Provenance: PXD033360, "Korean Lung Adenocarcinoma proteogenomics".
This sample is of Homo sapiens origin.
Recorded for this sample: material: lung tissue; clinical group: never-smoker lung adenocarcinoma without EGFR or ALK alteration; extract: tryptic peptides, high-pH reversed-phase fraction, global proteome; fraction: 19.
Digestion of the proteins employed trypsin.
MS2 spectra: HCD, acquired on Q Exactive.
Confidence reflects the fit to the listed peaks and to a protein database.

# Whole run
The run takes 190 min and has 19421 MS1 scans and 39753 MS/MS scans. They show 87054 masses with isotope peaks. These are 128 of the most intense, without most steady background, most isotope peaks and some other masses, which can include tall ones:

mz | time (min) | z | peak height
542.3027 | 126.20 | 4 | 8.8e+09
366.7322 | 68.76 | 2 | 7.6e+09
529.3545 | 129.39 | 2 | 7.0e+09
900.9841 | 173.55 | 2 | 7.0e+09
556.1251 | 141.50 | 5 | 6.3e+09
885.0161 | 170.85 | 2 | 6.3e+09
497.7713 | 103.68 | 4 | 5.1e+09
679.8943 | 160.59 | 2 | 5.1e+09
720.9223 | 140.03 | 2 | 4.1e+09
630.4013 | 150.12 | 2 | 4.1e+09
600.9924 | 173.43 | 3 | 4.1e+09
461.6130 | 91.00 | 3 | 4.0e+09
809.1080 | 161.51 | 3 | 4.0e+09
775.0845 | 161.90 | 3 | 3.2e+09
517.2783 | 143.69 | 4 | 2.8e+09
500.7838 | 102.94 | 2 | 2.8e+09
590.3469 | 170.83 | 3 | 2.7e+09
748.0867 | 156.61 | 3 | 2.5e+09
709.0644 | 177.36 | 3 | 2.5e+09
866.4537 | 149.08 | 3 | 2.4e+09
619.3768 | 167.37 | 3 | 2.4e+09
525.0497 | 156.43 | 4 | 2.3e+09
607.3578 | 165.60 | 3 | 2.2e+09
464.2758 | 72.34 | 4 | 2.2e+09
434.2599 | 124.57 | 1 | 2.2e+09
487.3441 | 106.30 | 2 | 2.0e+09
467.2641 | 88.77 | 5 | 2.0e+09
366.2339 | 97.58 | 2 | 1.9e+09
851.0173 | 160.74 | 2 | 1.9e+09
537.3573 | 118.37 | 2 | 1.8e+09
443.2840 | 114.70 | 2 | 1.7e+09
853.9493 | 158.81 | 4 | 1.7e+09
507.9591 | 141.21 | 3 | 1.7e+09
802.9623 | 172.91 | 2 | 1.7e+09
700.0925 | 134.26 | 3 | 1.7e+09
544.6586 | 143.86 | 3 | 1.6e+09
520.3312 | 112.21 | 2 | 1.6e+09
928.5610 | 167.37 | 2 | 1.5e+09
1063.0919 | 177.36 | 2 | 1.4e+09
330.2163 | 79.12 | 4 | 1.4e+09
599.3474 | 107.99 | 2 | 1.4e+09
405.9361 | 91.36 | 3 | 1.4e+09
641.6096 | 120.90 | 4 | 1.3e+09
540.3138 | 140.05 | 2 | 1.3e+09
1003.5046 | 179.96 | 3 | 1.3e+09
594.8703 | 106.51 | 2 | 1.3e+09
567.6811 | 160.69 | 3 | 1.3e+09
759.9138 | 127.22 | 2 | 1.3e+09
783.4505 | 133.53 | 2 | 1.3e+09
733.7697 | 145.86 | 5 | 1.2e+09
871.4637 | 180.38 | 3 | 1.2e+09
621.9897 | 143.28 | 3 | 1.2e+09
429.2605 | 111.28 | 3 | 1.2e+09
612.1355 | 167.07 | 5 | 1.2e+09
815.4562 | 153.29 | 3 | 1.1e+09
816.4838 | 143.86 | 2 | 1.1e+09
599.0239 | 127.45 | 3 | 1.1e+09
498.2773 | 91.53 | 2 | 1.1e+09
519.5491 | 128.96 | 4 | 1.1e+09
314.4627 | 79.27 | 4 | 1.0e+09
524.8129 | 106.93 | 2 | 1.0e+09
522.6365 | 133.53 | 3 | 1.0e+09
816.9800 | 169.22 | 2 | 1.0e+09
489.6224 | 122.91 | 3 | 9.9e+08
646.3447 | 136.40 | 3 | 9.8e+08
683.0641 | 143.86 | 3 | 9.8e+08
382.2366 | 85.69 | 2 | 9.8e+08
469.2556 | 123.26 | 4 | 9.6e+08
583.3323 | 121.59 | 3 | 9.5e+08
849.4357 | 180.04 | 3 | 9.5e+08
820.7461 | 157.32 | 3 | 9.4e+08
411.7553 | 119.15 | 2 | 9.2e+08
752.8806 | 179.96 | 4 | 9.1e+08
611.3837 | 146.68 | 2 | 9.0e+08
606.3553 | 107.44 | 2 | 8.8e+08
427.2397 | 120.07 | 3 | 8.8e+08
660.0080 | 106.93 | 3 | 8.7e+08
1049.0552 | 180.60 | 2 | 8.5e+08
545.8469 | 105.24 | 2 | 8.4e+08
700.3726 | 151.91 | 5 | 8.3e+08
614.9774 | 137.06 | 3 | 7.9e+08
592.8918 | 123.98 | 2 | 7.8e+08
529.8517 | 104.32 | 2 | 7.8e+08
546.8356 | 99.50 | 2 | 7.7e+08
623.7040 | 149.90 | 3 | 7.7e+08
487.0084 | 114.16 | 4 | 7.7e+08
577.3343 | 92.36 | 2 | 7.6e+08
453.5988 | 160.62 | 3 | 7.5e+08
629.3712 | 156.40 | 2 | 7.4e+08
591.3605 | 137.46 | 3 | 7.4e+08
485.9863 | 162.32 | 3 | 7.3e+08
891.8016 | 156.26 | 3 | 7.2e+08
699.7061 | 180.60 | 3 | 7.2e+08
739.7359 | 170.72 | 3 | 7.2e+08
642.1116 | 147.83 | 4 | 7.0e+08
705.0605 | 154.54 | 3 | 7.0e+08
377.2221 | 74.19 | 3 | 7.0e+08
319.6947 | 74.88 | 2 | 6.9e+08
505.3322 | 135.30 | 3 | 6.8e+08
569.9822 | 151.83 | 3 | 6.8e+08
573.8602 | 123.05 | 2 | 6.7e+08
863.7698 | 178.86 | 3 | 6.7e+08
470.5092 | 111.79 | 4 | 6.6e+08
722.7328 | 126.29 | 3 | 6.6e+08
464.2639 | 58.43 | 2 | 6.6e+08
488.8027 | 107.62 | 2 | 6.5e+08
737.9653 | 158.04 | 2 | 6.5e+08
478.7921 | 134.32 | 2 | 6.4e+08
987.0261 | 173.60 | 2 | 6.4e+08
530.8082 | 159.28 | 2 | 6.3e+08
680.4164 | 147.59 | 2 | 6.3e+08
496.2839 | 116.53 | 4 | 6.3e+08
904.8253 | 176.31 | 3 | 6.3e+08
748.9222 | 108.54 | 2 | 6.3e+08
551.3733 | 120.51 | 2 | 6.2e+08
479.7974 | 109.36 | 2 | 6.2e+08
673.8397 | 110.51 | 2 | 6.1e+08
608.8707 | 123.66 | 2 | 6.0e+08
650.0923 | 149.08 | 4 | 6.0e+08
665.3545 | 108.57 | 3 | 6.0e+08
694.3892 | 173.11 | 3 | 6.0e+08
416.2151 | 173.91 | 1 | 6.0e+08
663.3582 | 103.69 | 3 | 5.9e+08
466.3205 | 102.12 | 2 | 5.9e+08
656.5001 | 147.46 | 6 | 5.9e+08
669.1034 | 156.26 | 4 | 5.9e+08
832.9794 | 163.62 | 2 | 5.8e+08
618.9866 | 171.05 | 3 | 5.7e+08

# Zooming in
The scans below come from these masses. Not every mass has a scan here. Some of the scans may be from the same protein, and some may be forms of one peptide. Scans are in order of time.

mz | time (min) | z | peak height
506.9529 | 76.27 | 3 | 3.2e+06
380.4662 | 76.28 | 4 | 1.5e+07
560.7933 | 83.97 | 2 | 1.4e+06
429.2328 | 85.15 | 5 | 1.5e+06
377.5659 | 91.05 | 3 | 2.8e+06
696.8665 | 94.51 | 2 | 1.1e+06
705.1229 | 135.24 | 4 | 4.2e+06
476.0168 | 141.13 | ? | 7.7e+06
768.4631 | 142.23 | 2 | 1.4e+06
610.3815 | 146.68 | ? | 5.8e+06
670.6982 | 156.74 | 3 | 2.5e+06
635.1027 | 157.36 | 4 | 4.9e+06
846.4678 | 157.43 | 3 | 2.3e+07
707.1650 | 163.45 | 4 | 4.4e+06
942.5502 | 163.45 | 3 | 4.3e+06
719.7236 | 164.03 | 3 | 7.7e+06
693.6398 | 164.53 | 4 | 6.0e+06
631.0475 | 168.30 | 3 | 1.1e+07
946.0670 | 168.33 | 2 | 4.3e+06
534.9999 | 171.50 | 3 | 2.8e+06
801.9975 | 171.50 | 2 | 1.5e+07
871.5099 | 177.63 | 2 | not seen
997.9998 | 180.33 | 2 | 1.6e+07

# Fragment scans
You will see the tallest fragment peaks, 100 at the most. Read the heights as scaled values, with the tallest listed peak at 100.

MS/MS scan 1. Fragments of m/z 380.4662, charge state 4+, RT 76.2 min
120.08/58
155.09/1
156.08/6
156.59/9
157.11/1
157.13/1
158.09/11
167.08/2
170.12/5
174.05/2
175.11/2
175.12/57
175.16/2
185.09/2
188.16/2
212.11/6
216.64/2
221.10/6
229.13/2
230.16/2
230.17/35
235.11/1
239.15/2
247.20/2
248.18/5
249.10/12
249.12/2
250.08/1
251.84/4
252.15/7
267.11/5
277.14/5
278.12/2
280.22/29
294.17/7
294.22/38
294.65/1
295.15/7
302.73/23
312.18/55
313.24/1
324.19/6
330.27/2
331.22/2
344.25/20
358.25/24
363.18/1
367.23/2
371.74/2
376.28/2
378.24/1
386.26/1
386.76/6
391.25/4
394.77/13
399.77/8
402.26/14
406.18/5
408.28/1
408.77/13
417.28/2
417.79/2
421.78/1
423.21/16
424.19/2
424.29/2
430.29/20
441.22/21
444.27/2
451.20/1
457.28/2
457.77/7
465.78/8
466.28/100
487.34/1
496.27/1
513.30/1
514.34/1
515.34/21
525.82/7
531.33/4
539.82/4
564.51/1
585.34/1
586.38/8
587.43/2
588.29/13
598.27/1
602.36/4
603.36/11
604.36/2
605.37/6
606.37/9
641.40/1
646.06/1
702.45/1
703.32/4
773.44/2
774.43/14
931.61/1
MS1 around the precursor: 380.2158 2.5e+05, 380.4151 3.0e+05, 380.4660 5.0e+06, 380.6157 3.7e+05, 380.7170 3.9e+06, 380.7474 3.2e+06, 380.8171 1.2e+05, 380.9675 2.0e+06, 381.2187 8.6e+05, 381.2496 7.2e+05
Best match: (+229.16)-K(+229.16)QTDFEHR
Confidence in the match: 99%
From: ATP-dependent 6-phosphofructokinase, platelet type (PFKP, Q01813)
Peak assignments: 120.08: imm(F), 156.59: y2++, 157.11: y1-H2O+, 158.09: y1-NH3+, 175.12: y1+, 212.11: y3-H2O++, 230.17: cleaved tag, 235.11: y5+++, 249.10: internal EH-H2O, 267.11: internal EH, 294.17: y2-H2O+, 294.22: b1++, 294.65: y4++, 295.15: y2-NH3+, 312.18: y2+, 358.25: b2++, 399.77: b3-H2O++, 408.77: b3++, 423.21: y3-H2O+, 424.19: y3-NH3+, 441.22: y3+, 457.28: b4-H2O++, 457.77: b4-NH3++, 466.28: b4++, 539.82: b5++, 587.43: b1+, 588.29: y4+, 703.32: y5+

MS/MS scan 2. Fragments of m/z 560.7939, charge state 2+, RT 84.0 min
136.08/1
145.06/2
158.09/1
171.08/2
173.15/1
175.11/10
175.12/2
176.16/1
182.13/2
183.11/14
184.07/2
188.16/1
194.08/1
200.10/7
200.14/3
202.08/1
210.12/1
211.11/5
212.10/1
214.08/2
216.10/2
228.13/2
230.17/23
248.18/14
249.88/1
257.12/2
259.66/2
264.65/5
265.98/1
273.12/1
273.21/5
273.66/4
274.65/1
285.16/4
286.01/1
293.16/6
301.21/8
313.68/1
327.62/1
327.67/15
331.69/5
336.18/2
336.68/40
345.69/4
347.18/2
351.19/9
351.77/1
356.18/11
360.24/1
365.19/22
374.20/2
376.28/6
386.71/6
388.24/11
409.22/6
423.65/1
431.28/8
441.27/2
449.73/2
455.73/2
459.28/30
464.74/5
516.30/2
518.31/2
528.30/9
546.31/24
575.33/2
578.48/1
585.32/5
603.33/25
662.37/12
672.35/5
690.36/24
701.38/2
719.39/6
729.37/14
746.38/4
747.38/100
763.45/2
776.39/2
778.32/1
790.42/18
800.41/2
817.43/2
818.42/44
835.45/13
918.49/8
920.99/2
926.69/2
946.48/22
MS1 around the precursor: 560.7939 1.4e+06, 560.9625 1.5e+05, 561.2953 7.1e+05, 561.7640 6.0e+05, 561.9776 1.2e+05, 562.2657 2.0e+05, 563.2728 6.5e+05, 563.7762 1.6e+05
Best match: (+229.16)-ASASGSGAQVG
Confidence in the match: 99%
From: Prelamin-A/C (LMNA, P02545)
Peak assignments: 145.06: internal SG, 175.11: y2+, 184.07: internal GSG-H2O, 200.10: internal AQ, 200.14: internal QV-CO, 202.08: internal GSG, 216.10: internal ASG, 228.13: internal QV, 230.17: cleaved tag, 257.12: internal GAQ, 273.12: internal GSGA, 273.21: a1+, 285.16: y3-H2O+, 301.21: b1+, 360.24: a2+, 388.24: b2+, 431.28: a3+, 441.27: b3-H2O+, 459.28: b3+, 518.31: a4+, 528.30: b4-H2O+, 546.31: b4+, 575.33: a5+, 585.32: b5-H2O+, 603.33: b5+, 662.37: a6+, 672.35: b6-H2O+, 690.36: b6+, 719.39: a7+, 729.37: b7-H2O+, 747.38: b7+, 790.42: a8+, 800.41: b8-H2O+, 818.42: b8+, 918.49: a9+, 946.48: b9+

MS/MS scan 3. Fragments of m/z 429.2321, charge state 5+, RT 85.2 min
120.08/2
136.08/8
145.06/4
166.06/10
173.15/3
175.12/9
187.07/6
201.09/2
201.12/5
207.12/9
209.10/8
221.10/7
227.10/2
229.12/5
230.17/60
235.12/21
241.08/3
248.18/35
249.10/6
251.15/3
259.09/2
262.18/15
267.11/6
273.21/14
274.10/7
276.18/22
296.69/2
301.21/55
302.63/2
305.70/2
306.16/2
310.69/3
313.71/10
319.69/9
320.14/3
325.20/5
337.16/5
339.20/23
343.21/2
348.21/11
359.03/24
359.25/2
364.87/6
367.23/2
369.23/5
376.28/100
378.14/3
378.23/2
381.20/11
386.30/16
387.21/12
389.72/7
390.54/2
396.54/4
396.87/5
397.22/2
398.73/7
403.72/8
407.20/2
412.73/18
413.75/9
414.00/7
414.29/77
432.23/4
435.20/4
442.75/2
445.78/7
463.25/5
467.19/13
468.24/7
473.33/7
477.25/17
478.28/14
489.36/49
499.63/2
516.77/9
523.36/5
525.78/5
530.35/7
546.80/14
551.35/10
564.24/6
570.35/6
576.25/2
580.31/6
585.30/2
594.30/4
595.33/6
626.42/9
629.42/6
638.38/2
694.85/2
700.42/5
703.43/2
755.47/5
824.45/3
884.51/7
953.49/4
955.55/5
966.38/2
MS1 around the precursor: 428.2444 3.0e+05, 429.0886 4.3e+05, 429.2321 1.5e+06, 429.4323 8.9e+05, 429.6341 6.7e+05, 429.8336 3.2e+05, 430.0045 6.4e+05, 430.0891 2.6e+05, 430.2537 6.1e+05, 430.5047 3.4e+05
Best match: (+229.16)-ALHSGEEPHAEEHLK(+229.16)
Confidence in the match: 99%
From: Protein SON (SON, P18583)
Peak assignments: 145.06: internal SG, 187.07: internal GE, 201.09: internal AE, 207.12: internal PH-CO, 209.10: internal HA, 227.10: internal EP, 230.17: cleaved tag, 235.12: internal PH, 241.08: internal EE-H2O, 249.10: internal EH-H2O, 251.15: internal LH, 259.09: internal EE, 267.11: internal EH, 273.21: a1+, 274.10: internal SGE, 276.18: b3++, 301.21: b1+, 306.16: internal PHA, 310.69: b4-H2O++, 313.71: y3++, 319.69: b4++, 339.20: b5-H2O++, 348.21: b5++, 359.25: y1-NH3+, 364.87: y7+++, 369.23: y4-H2O++, 376.28: y1+, 378.23: y4++, 386.30: a2+, 396.54: b9+++, 396.87: b9+++ isotope, 397.22: y8+++, 403.72: b6-H2O++, 412.73: b6++, 414.29: b2+, 435.20: internal EPHA, 442.75: y5++, 467.19: internal HAEE, 468.24: b7-H2O++, 477.25: b7++, 478.28: y6++, 489.36: y2+, 516.77: b8-H2O++, 523.36: a3+, 525.78: b8++, 546.80: y7++, 551.35: b3+, 564.24: internal PHAEE, 585.30: b9-H2O++, 594.30: b9++, 595.33: y8++, 626.42: y3+, 638.38: b4+, 755.47: y4+, 824.45: b6+, 884.51: y5+, 953.49: b7+, 955.55: y6+

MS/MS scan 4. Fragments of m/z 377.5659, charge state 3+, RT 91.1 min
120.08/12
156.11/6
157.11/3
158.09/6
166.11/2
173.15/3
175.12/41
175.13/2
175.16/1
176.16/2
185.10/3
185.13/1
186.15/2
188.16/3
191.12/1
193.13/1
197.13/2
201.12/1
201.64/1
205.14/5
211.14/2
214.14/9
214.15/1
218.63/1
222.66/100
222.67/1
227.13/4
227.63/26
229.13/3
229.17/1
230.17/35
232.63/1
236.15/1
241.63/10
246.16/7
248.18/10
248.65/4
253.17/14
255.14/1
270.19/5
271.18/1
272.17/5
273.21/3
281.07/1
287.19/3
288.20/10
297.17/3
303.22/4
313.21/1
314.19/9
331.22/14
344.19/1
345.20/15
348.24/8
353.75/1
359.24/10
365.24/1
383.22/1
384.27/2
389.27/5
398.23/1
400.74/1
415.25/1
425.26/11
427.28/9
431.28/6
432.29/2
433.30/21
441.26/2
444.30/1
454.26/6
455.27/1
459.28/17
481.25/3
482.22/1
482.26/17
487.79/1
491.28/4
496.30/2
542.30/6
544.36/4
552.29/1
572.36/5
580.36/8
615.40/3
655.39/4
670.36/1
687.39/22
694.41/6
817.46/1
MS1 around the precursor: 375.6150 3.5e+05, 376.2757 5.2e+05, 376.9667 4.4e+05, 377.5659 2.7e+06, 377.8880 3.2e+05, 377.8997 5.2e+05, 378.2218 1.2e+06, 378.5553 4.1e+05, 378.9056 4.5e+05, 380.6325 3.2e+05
Best match: (+229.16)-TQLDLRR
Confidence in the match: 98%
From: Phospholipid transfer protein (PLTP, P55058)
Peak assignments: 157.11: y1-H2O+, 158.09: y1-NH3+, 166.11: y2++, 175.12: y1+, 214.14: y3-NH3++, 222.66: y3++, 230.17: cleaved tag, 270.19: internal LR, 303.22: a1+, 313.21: y2-H2O+, 314.19: y2-NH3+, 331.22: b1+, 400.74: y6++, 427.28: y3-NH3+, 431.28: a2+, 441.26: b2-H2O+, 444.30: y3+, 459.28: b2+, 542.30: y4-NH3+, 544.36: a3+, 572.36: b3+, 655.39: y5-NH3+, 670.36: b4-NH3+, 687.39: b4+

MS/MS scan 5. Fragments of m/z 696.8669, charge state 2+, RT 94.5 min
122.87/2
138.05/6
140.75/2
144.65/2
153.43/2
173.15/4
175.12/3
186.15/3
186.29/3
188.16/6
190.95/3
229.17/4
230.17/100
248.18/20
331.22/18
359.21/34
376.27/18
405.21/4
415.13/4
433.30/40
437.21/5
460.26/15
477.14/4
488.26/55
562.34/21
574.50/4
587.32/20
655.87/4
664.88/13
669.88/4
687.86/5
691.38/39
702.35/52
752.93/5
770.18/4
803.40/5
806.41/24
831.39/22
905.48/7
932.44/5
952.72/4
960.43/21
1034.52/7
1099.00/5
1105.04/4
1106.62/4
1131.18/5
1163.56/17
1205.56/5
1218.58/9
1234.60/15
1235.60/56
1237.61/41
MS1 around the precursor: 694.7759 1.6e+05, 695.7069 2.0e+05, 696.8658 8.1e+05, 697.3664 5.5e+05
Best match: (+229.16)-EEVDEEGK(+229.16)
Confidence in the match: 99%
From: Prelamin-A/C (LMNA, P02545)
Peak assignments: 230.17: cleaved tag, 331.22: a1+, 359.21: b1+, 376.27: y1+, 433.30: y2+, 460.26: a2+, 488.26: b2+, 562.34: y3+, 587.32: b3+, 687.86: prec-H2O++, 691.38: y4+, 702.35: b4+, 803.40: a5+, 806.41: y5+, 831.39: b5+, 905.48: y6+, 932.44: a6+, 960.43: b6+, 1034.52: y7+

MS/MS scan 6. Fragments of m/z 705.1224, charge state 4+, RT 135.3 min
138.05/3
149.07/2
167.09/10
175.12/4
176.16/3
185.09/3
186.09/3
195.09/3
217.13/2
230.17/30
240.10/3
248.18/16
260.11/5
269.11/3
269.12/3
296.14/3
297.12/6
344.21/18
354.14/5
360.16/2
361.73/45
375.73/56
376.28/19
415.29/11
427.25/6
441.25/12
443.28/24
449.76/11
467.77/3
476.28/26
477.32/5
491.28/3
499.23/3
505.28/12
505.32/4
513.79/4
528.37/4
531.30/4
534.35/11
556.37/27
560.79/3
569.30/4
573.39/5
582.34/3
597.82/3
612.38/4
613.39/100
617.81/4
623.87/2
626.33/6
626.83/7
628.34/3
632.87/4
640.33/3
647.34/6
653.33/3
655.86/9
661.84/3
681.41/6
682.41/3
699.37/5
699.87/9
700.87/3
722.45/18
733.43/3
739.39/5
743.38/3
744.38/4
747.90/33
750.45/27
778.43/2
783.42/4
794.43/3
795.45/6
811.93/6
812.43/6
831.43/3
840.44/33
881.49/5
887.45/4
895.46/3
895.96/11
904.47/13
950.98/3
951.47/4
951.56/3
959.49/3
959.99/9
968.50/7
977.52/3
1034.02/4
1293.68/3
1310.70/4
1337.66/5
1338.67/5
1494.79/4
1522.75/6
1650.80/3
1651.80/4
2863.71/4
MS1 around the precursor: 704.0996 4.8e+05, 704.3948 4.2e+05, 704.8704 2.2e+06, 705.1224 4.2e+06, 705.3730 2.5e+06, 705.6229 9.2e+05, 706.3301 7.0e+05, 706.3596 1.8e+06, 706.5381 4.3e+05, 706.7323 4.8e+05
Best match: (+229.16)-NVLGHMQQGGAPSPFDRNFGTK(+229.16) selected as M+1
Confidence in the match: 99%
From: ATP-dependent 6-phosphofructokinase, platelet type (PFKP, Q01813)
Peak assignments: 167.09: internal GH-CO, 185.09: internal PS, 186.09: internal QG, 195.09: internal GH, 230.17: cleaved tag, 260.11: internal MQ, 269.11: internal HM, 344.21: b1+, 360.16: internal PFD, 375.73: b5++, 376.28: y1+, 415.29: a2+, 441.25: b6++, 443.28: b2+, 467.77: y6-NH3++, 476.28: y6++, 477.32: y2+, 505.28: b7++, 528.37: a3+, 534.35: y3+, 556.37: b3+, 560.79: b8-NH3++, 569.30: b8++, 597.82: b9++, 613.39: b4+, 617.81: b10-NH3++, 626.33: b10++, 626.83: b10++ isotope, 647.34: y9-NH3++, 653.33: b11-NH3++, 655.86: y9++, 661.84: b11++, 681.41: y4+, 699.37: y10++, 699.87: y10++ isotope, 722.45: a5+, 739.39: y11-NH3++, 747.90: y11++, 750.45: b5+, 778.43: y5-NH3+, 783.42: y12++, 795.45: y5+, 811.93: y13++, 812.43: y13++ isotope, 831.43: y14-H2O++, 840.44: y14++, 881.49: b6+, 895.46: y15-H2O++, 895.96: y15-NH3++, 904.47: y15++, 951.56: y6+, 959.49: y16-H2O++, 959.99: y16-NH3++, 968.50: y16++, 1034.02: y17++, 1293.68: y9-NH3+, 1310.70: y9+, 1494.79: y11+

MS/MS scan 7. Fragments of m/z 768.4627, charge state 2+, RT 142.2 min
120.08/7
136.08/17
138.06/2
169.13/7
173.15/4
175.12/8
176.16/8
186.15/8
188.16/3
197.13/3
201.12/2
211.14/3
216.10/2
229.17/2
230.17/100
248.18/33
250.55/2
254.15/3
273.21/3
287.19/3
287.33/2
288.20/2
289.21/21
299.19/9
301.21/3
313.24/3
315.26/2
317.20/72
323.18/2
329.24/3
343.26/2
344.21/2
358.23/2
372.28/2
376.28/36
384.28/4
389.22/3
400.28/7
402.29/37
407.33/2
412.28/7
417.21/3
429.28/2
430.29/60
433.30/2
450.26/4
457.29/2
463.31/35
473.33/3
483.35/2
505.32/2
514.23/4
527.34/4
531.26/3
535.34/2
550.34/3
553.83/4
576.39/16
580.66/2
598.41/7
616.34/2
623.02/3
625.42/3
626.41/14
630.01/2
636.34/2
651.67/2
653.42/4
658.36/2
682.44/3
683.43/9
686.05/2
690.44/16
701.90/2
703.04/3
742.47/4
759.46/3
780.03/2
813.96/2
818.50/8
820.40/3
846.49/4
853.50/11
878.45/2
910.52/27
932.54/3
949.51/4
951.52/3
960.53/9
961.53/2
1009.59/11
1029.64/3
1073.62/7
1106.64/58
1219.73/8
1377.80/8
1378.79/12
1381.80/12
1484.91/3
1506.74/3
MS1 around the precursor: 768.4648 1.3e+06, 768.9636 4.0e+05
Best match: (+229.16)-SLPVGYNISK(+229.16)
Confidence in the match: 99%
From: DNA-directed RNA polymerase III subunit RPC3 (POLR3C, Q9BUI4)
Peak assignments: 136.08: imm(Y), 169.13: internal PV-CO, 197.13: internal PV, 201.12: internal IS, 211.14: internal LP, 230.17: cleaved tag, 254.15: internal PVG, 289.21: a1+, 317.20: b1+, 376.28: y1+, 402.29: a2+, 412.28: b2-H2O+, 417.21: internal PVGY, 430.29: b2+, 463.31: y2+, 527.34: b3+, 531.26: internal PVGYN, 553.83: y8++, 576.39: y3+, 598.41: a4+, 626.41: b4+, 683.43: b5+, 690.44: y4+, 759.46: prec-H2O++, 818.50: a6+, 846.49: b6+, 853.50: y5+, 910.52: y6+, 932.54: a7+, 960.53: b7+, 1009.59: y7+, 1073.62: b8+, 1106.64: y8+, 1219.73: y9+

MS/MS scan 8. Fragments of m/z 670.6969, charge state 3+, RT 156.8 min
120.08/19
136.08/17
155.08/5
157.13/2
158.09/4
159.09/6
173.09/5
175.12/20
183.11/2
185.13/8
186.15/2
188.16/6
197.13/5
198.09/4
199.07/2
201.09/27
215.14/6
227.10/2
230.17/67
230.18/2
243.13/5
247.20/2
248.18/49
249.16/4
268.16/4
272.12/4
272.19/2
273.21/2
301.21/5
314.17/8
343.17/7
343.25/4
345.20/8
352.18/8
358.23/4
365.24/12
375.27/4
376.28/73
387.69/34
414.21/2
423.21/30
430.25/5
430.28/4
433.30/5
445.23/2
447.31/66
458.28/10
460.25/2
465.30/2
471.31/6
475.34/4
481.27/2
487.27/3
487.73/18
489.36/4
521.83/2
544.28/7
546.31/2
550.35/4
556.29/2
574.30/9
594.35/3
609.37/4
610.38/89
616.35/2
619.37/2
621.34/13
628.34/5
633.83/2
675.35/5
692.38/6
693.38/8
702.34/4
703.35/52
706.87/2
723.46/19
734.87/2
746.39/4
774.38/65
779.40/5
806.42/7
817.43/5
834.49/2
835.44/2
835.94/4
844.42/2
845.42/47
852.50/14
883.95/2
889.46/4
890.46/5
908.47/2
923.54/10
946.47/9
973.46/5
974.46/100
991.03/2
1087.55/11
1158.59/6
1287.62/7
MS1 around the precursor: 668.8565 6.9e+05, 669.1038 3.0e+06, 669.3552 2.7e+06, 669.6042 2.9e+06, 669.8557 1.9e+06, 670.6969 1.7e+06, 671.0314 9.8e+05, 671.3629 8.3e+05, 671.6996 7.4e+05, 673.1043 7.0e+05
Best match: (+229.16)-AEGSEAAELAEIYAK(+229.16)
Confidence in the match: 99%
From: ATP-binding cassette sub-family F member 3 (ABCF3, Q9NUQ8)
Peak assignments: 136.08: imm(Y), 157.13: internal LA-CO, 173.09: internal EA-CO, 185.13: internal LA, 201.09: internal EA, 215.14: internal EL-CO, 230.17: cleaved tag, 243.13: internal EL, 272.12: internal EAA, 273.21: a1+, 301.21: b1+, 314.17: internal AEL, 376.28: y1+, 430.25: b2+, 430.28: y2-NH3+, 447.31: y2+, 487.27: b3+, 546.31: a4+, 556.29: b4-H2O+, 574.30: b4+, 610.38: y3+, 675.35: a5+, 703.35: b5+, 723.46: y4+, 746.39: a6+, 774.38: b6+, 817.43: a7+, 834.49: y5-H2O+, 845.42: b7+, 852.50: y5+, 923.54: y6+, 946.47: a8+, 974.46: b8+, 1087.55: b9+, 1158.59: b10+, 1287.62: b11+

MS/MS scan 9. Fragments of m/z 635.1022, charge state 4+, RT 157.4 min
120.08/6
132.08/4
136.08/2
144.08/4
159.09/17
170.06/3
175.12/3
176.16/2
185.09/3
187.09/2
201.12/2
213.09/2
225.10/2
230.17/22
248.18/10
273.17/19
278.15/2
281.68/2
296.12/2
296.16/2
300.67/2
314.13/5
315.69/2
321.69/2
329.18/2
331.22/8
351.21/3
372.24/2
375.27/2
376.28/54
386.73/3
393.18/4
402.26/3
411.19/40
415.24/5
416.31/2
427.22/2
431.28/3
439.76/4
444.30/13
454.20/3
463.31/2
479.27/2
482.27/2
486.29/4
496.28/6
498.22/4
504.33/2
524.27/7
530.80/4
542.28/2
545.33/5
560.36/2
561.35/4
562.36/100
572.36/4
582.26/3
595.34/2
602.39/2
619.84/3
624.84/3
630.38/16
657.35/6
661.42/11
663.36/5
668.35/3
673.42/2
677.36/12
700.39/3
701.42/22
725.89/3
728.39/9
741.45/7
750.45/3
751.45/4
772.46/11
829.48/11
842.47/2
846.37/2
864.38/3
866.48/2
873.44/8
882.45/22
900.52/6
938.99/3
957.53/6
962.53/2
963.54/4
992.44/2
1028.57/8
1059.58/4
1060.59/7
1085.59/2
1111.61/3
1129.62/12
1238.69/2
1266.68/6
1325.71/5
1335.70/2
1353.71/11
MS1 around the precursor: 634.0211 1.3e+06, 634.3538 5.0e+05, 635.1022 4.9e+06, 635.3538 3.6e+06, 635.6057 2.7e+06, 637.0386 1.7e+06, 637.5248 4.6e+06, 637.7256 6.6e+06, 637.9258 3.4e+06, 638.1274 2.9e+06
Best match: (+229.16)-TIWAAGAGATHSPPTDLVWK(+229.16)
Confidence in the match: 99%
From: Prelamin-A/C (LMNA, P02545)
Peak assignments: 159.09: imm(W), 185.09: internal SP, 225.10: internal HS, 230.17: cleaved tag, 273.17: y2-NH3++, 278.15: internal PPT-H2O, 281.68: y2++, 296.12: internal PTD-H2O, 296.16: internal PPT, 314.13: internal PTD, 331.22: b1+, 376.28: y1+, 411.19: internal PPTD, 416.31: a2+, 427.22: internal PTDL, 444.30: b2+, 524.27: internal PPTDL, 545.33: y2-NH3+, 562.36: y2+, 602.39: a3+, 624.84: b11-H2O++, 630.38: b3+, 661.42: y3+, 668.35: b12-H2O++, 673.42: a4+, 677.36: b12++, 701.42: b4+, 725.89: b13++, 772.46: b5+, 829.48: b6+, 873.44: b16-H2O++, 882.45: b16++, 900.52: b7+, 938.99: b17++, 957.53: b8+, 1028.57: b9+, 1111.61: b10-H2O+, 1129.62: b10+, 1238.69: a11+, 1266.68: b11+, 1325.71: a12+, 1335.70: b12-H2O+, 1353.71: b12+

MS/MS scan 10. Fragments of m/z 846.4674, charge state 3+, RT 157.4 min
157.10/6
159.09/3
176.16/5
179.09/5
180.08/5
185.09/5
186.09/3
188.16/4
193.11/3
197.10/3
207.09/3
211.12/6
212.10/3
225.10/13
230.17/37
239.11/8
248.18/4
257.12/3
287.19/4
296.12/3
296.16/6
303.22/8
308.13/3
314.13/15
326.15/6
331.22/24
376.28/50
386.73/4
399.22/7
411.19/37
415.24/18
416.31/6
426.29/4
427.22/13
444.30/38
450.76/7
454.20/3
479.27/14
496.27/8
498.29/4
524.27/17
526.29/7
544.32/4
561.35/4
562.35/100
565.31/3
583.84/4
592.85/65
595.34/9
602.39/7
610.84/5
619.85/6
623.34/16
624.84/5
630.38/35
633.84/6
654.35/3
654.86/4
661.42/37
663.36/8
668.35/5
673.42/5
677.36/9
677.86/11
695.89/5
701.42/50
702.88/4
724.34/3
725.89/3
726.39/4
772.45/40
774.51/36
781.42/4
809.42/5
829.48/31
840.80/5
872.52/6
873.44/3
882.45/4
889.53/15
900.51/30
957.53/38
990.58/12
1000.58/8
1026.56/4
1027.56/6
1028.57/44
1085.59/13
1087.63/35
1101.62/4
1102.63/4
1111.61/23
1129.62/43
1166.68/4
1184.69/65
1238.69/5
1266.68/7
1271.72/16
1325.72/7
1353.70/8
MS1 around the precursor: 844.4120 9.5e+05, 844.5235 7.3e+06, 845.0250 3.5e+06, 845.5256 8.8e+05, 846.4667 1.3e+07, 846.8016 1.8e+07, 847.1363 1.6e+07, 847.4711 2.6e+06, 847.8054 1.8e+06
Same neutral mass as scan 9, at another charge and at about the same time. The peaks in common include scan 9's b11+, b12+, b12++, b13++, b16++, y1+, y2+ and y3+.
Best match: (+229.16)-TIWAAGAGATHSPPTDLVWK(+229.16)
Confidence in the match: 99%
From: Prelamin-A/C (LMNA, P02545)
Peak assignments: 157.10: internal SP-CO, 159.09: imm(W), 185.09: internal SP, 186.09: internal GAG, 197.10: internal HS-CO, 207.09: internal HS-H2O, 211.12: internal TH-CO, 225.10: internal HS, 230.17: cleaved tag, 239.11: internal TH, 257.12: internal AGAG, 296.12: internal PTD-H2O, 296.16: internal PPT, 303.22: a1+, 308.13: internal THS-H2O, 314.13: internal PTD, 326.15: internal THS, 331.22: b1+, 376.28: y1+, 411.19: internal PPTD, 416.31: a2+, 426.29: b2-H2O+, 427.22: internal PTDL, 444.30: b2+, 524.27: internal PPTDL, 526.29: internal PTDLV, 544.32: y7++, 562.35: y2+, 583.84: y8-H2O++, 592.85: y8++, 602.39: a3+, 623.34: internal PPTDLV, 624.84: b11-H2O++, 630.38: b3+, 633.84: b11++, 661.42: y3+, 668.35: b12-H2O++, 673.42: a4+, 677.36: b12++, 677.86: b12++ isotope, 695.89: y10-H2O++, 701.42: b4+, 725.89: b13++, 726.39: b13++ isotope, 772.45: b5+, 774.51: y4+, 829.48: b6+, 840.80: prec-NH3+++, 872.52: a7+, 873.44: b16-H2O++, 882.45: b16++, 889.53: y5+, 900.51: b7+, 957.53: b8+, 990.58: y6+, 1000.58: a9+, 1028.57: b9+, 1087.63: y7+, 1101.62: a10+, 1102.63: a10+ isotope, 1111.61: b10-H2O+, 1129.62: b10+, 1166.68: y8-H2O+, 1184.69: y8+, 1266.68: b11+, 1271.72: y9+, 1325.72: a12+, 1353.70: b12+

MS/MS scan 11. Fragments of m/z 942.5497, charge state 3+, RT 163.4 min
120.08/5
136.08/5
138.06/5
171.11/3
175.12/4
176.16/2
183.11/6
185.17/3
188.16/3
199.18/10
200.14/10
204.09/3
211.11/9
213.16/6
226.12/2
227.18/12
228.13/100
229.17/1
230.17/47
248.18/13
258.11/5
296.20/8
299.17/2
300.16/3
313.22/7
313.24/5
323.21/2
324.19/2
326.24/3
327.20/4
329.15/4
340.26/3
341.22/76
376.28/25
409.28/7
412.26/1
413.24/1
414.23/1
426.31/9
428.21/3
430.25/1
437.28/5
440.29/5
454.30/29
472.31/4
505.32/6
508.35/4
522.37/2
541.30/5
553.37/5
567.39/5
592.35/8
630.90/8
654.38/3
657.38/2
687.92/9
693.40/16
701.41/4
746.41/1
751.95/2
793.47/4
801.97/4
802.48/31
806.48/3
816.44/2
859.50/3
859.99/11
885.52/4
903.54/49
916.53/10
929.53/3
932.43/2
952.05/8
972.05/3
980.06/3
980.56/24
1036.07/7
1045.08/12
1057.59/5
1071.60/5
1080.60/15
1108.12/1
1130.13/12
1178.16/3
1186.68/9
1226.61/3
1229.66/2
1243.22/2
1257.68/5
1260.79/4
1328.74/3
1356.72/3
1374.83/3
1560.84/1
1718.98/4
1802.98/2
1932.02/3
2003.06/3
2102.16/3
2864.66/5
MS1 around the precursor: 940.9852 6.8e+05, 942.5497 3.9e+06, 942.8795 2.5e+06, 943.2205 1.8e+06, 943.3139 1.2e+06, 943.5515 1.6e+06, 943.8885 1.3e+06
Best match: LNIIIVAEGAIDTQNK(+229.16)PITSEK(+229.16)
Confidence in the match: 99%
From: ATP-dependent 6-phosphofructokinase, platelet type (PFKP, Q01813)
Peak assignments: 171.11: internal VA, 185.17: internal IV-CO, 199.18: internal II-CO, 200.14: a2+, 211.11: b2-NH3+, 213.16: internal IV, 227.18: internal II, 228.13: b2+, 230.17: cleaved tag, 258.11: internal AEG, 300.16: internal VAE, 313.22: a3+, 323.21: b3-H2O+, 324.19: b3-NH3+, 326.24: internal IIV, 329.15: internal AEGA, 340.26: internal III, 341.22: b3+, 376.28: y1+, 413.24: internal IVAE, 426.31: a4+, 437.28: b4-NH3+, 454.30: b4+, 472.31: internal NK(+229.16), 505.32: y2+, 567.39: b5+, 592.35: y3+, 630.90: y7++, 687.92: y8++, 693.40: y4+, 701.41: internal TQNK(+229.16), 751.95: y9++, 793.47: y10-H2O++, 802.48: y10++, 806.48: y5+, 859.99: y11++, 885.52: y6-H2O+, 903.54: y6+, 916.53: y12++, 952.05: y13++, 972.05: y14-NH3++, 980.56: y14++, 1036.07: y15-H2O++, 1045.08: y15++, 1071.60: y16-H2O++, 1080.60: y16++, 1130.13: y17++, 1178.16: y18-NH3++, 1186.68: y18++, 1243.22: y19++, 1260.79: y7+, 1374.83: y8+, 1718.98: y11+

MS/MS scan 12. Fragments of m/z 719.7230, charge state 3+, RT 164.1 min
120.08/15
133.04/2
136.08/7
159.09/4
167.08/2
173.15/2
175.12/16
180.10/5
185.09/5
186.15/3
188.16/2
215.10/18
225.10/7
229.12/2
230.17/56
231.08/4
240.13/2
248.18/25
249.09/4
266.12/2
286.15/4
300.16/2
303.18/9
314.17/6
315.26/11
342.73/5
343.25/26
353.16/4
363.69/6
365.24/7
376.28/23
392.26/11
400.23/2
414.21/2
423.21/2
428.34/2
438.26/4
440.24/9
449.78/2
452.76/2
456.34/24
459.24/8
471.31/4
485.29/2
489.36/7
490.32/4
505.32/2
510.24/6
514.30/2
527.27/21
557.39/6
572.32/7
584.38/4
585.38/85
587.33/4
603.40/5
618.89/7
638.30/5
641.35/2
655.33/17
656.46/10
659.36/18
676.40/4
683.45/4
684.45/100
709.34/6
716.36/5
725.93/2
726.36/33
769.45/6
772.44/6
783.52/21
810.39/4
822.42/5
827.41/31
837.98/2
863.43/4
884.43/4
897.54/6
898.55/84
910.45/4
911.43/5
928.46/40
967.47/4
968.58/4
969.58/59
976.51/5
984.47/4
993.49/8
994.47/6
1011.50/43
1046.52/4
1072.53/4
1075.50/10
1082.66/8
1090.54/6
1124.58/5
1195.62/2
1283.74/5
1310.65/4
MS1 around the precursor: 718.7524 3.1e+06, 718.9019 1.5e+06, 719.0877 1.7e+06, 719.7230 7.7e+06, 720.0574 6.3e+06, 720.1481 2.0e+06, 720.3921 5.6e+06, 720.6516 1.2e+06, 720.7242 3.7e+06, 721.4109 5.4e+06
Best match: (+229.16)-IIEVVDAIM(+15.99)TTAQSHQR
Confidence in the match: 99%
From: ATP-dependent 6-phosphofructokinase, platelet type (PFKP, Q01813)
Peak assignments: 175.12: y1+, 215.10: internal VD, 225.10: internal SH, 229.12: internal EV, 230.17: cleaved tag, 231.08: internal M(+15.99)T-H2O, 249.09: internal M(+15.99)T, 266.12: internal HQ, 286.15: y2-NH3+, 300.16: internal DAI, 303.18: y2+, 314.17: internal VVD, 315.26: a1+, 343.25: b1+, 353.16: internal QSH, 363.69: y6++, 414.21: y7++, 423.21: y3-NH3+, 428.34: a2+, 440.24: y3+, 456.34: b2+, 510.24: y4-NH3+, 527.27: y4+, 557.39: a3+, 585.38: b3+, 638.30: y5-NH3+, 655.33: y5+, 656.46: a4+, 684.45: b4+, 709.34: y6-NH3+, 726.36: y6+, 783.52: b5+, 810.39: y7-NH3+, 827.41: y7+, 898.55: b6+, 910.45: y8-H2O+, 911.43: y8-NH3+, 928.46: y8+, 969.58: b7+, 1011.50: y9-CH4SO+, 1075.50: y9+, 1082.66: b8+, 1124.58: y10-CH4SO+, 1195.62: y11-CH4SO+, 1310.65: y12-CH4SO+

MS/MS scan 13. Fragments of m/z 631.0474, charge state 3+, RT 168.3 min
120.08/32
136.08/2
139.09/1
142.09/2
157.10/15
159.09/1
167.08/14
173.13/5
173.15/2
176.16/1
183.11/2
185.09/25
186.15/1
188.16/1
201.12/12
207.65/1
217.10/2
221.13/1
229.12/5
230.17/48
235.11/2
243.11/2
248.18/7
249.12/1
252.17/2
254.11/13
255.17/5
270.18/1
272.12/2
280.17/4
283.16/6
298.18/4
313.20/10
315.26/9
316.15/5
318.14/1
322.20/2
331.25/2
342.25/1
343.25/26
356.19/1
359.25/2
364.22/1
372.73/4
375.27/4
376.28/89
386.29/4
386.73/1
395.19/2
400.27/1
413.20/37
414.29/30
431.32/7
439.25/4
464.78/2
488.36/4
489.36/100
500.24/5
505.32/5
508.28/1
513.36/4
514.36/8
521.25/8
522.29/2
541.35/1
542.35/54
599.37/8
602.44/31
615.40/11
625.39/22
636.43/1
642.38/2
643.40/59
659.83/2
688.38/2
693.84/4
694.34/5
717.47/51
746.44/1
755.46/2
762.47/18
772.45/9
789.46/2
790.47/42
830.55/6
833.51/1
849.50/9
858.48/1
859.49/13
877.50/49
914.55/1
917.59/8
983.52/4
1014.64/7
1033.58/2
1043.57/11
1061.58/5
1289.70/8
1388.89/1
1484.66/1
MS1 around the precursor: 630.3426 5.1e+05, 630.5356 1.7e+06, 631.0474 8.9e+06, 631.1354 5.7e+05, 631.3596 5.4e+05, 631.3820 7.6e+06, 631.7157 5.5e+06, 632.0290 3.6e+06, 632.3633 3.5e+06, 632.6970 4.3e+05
Best match: (+229.16)-LAQTFSPSIDILK(+229.16)
Confidence in the match: 99%
From: Threonine synthase-like 1 (THNSL1, Q8IYQ7)
Peak assignments: 120.08: imm(F), 157.10: internal SP-CO, 167.08: internal SP-H2O, 173.13: internal SI-CO, 183.11: internal SI-H2O, 185.09: internal SP, 201.12: internal SI, 217.10: internal FS-H2O, 221.13: internal TF-CO, 229.12: internal ID, 230.17: cleaved tag, 235.11: internal FS, 249.12: internal TF, 254.11: internal SPS-H2O, 272.12: internal SPS, 280.17: internal PSI-H2O, 298.18: internal PSI, 315.26: a1+, 316.15: internal SID, 343.25: b1+, 359.25: y1-NH3+, 376.28: y1+, 386.29: a2+, 413.20: internal PSID, 414.29: b2+, 489.36: y2+, 514.36: a3+, 542.35: b3+, 602.44: y3+, 615.40: a4+, 625.39: b4-H2O+, 643.40: b4+, 717.47: y4+, 762.47: a5+, 772.45: b5-H2O+, 790.47: b5+, 830.55: y5+, 849.50: a6+, 859.49: b6-H2O+, 877.50: b6+, 917.59: y6+, 1014.64: y7+, 1033.58: a8+, 1043.57: b8-H2O+, 1061.58: b8+, 1289.70: b10+

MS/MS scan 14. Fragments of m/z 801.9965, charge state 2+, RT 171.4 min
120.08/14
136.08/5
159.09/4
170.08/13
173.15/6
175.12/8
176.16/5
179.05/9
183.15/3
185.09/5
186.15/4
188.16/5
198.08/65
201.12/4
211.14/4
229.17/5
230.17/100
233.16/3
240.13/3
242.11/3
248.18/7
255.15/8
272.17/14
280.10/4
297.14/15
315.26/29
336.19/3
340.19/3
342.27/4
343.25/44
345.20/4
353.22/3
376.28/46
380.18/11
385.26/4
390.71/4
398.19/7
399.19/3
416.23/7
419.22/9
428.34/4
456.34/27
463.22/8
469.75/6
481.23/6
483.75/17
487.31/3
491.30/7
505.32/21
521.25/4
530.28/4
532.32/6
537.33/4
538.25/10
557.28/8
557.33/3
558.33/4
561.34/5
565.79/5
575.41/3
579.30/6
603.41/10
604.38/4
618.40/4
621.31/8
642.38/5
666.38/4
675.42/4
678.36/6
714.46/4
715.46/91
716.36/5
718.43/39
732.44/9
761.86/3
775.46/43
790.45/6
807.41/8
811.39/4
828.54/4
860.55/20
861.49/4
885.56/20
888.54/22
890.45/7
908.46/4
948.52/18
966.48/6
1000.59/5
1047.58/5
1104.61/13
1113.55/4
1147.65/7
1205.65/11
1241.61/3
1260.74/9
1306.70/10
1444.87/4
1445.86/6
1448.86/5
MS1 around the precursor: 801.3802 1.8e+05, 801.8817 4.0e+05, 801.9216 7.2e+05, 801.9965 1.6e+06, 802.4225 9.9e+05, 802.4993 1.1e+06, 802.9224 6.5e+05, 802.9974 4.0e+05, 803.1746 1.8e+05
Best match: (+229.16)-ILFDGIPLEK(+229.16)
Confidence in the match: 99%
From: Methylmalonyl-CoA mutase, mitochondrial (MMUT, P22033)
Peak assignments: 120.08: imm(F), 183.15: internal IP-CO, 211.14: internal IP, 230.17: cleaved tag, 315.26: a1+, 340.19: internal PLE, 343.25: b1+, 376.28: y1+, 428.34: a2+, 456.34: b2+, 487.31: y2-H2O+, 505.32: y2+, 575.41: a3+, 603.41: b3+, 618.40: y3+, 715.46: y4+, 718.43: b4+, 775.46: b5+, 828.54: y5+, 860.55: a6+, 885.56: y6+, 888.54: b6+, 1000.59: y7+, 1147.65: y8+, 1260.74: y9+

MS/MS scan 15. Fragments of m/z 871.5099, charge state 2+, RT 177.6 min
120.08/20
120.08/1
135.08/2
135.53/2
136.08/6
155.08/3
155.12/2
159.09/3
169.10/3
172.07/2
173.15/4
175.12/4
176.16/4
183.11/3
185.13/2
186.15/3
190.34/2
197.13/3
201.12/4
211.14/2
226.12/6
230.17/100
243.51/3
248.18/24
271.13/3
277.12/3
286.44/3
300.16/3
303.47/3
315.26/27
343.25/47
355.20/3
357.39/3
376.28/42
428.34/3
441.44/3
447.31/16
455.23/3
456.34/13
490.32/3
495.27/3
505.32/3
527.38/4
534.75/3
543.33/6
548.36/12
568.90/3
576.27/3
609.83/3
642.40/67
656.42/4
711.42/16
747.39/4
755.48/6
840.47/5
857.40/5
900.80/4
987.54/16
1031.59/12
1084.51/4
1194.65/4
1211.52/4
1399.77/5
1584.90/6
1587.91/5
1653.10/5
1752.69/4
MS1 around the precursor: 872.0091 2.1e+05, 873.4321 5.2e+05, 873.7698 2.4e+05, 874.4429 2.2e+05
Best match: (+229.16)-IIADIFEYTAK(+229.16)
Confidence in the match: 99%
From: Methylmalonyl-CoA mutase, mitochondrial (MMUT, P22033)
Peak assignments: 120.08: imm(F), 136.08: imm(Y), 185.13: internal IA, 230.17: cleaved tag, 277.12: internal FE, 300.16: internal IAD, 315.26: a1+, 343.25: b1+, 376.28: y1+, 428.34: a2+, 447.31: y2+, 456.34: b2+, 527.38: b3+, 548.36: y3+, 642.40: b4+, 711.42: y4+, 755.48: b5+, 840.47: y5+, 987.54: y6+, 1031.59: b7+, 1194.65: b8+, 1399.77: y10+

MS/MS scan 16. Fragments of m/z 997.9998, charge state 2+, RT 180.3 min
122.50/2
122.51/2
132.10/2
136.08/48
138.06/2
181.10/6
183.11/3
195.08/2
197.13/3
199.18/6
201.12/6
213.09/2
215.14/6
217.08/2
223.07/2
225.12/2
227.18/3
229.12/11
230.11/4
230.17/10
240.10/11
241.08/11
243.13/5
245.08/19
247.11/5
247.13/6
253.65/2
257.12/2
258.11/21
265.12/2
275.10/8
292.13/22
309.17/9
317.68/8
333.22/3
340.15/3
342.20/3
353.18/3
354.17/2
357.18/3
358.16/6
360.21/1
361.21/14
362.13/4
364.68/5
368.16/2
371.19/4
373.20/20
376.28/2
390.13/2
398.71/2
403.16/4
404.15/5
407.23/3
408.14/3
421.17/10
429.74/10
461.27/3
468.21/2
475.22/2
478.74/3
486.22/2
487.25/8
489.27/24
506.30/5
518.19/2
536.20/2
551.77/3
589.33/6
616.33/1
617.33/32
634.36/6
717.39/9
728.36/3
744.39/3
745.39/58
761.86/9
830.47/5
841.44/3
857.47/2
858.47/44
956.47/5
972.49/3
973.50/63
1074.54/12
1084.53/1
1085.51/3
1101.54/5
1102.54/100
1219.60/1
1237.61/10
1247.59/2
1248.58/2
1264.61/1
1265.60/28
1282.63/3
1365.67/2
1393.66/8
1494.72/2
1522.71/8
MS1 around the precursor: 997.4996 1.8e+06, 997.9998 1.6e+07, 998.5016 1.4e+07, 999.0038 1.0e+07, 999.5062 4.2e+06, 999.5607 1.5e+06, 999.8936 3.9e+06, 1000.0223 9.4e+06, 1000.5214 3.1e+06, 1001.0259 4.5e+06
Best match: (+229.16)-MQQQLDEYQELLDI
Confidence in the match: 99%
From: Prelamin-A/C (LMNA, P02545)
Peak assignments: 132.10: y1+, 136.08: imm(Y), 199.18: internal LL-CO, 215.14: internal EL-CO, 217.08: internal DE-CO, 225.12: internal EL-H2O, 227.18: internal LL, 229.12: y2-H2O+, 230.11: internal QE-CO, 230.17: cleaved tag, 240.10: internal QE-H2O, 243.13: internal EL, 245.08: internal DE, 247.13: y2+, 257.12: internal QQ, 258.11: internal QE, 292.13: internal YQ, 333.22: a1+, 340.15: internal LDE-H2O, 342.20: y3-H2O+, 353.18: internal QEL-H2O, 357.18: internal QLD, 358.16: internal LDE, 360.21: y3+, 361.21: b1+, 371.19: internal QEL, 390.13: internal DEY-H2O, 403.16: internal EYQ-H2O, 408.14: internal DEY, 421.17: internal EYQ, 461.27: a2+, 486.22: internal QLDE, 489.27: b2+, 536.20: internal DEYQ, 589.33: a3+, 617.33: b3+, 717.39: a4+, 728.36: b4-NH3+, 745.39: b4+, 830.47: a5+, 841.44: b5-NH3+, 858.47: b5+, 956.47: b6-NH3+, 973.50: b6+, 1074.54: a7+, 1084.53: b7-H2O+, 1085.51: b7-NH3+, 1102.54: b7+, 1237.61: a8+, 1247.59: b8-H2O+, 1248.58: b8-NH3+, 1265.60: b8+, 1365.67: a9+, 1393.66: b9+, 1522.71: b10+

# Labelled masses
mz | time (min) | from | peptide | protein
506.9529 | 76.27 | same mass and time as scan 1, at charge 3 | (+229.16)-K(+229.16)QTDFEHR | PFKP
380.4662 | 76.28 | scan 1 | (+229.16)-K(+229.16)QTDFEHR | PFKP
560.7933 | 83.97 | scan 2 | (+229.16)-ASASGSGAQVG | LMNA
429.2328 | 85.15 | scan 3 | (+229.16)-ALHSGEEPHAEEHLK(+229.16) | SON
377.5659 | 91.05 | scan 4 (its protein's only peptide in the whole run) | (+229.16)-TQLDLRR | PLTP (rests on one peptide)
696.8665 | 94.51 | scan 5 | (+229.16)-EEVDEEGK(+229.16) | LMNA
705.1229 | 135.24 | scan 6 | (+229.16)-NVLGHMQQGGAPSPFDRNFGTK(+229.16) selected as M+1 | PFKP
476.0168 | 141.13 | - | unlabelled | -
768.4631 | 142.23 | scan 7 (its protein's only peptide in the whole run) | (+229.16)-SLPVGYNISK(+229.16) | POLR3C (rests on one peptide)
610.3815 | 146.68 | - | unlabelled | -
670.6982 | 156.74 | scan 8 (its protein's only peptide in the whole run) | (+229.16)-AEGSEAAELAEIYAK(+229.16) | ABCF3 (rests on one peptide)
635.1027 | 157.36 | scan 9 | (+229.16)-TIWAAGAGATHSPPTDLVWK(+229.16) | LMNA
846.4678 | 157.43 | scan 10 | (+229.16)-TIWAAGAGATHSPPTDLVWK(+229.16) | LMNA
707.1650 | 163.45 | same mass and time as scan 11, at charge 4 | LNIIIVAEGAIDTQNK(+229.16)PITSEK(+229.16) | PFKP
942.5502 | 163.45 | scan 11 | LNIIIVAEGAIDTQNK(+229.16)PITSEK(+229.16) | PFKP
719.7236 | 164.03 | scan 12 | (+229.16)-IIEVVDAIM(+15.99)TTAQSHQR | PFKP
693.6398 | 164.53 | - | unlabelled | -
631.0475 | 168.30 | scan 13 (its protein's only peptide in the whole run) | (+229.16)-LAQTFSPSIDILK(+229.16) | THNSL1 (rests on one peptide)
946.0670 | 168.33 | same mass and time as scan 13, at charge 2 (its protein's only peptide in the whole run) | (+229.16)-LAQTFSPSIDILK(+229.16) | THNSL1 (rests on one peptide)
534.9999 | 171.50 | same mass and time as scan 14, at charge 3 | (+229.16)-ILFDGIPLEK(+229.16) | MMUT
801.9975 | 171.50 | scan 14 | (+229.16)-ILFDGIPLEK(+229.16) | MMUT
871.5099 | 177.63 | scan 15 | (+229.16)-IIADIFEYTAK(+229.16) | MMUT
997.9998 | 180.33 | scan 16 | (+229.16)-MQQQLDEYQELLDI | LMNA

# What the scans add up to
- Scans 1, 6, 11 and 12: 4 peptides of ATP-dependent 6-phosphofructokinase, platelet type (PFKP, Q01813). These scans cover residues 194-210, 266-287, 667-688 and 737-744 of its 784 residues.
- Scans 2, 5, 9, 10 and 16: 4 peptides of Prelamin-A/C (LMNA, P02545). These scans cover residues 352-365, 443-450, 496-515 and 598-608 of its 664 residues.
- Scans 14 and 15: 2 peptides of Methylmalonyl-CoA mutase, mitochondrial (MMUT, P22033). These scans cover residues 172-181 and 241-251 of its 750 residues.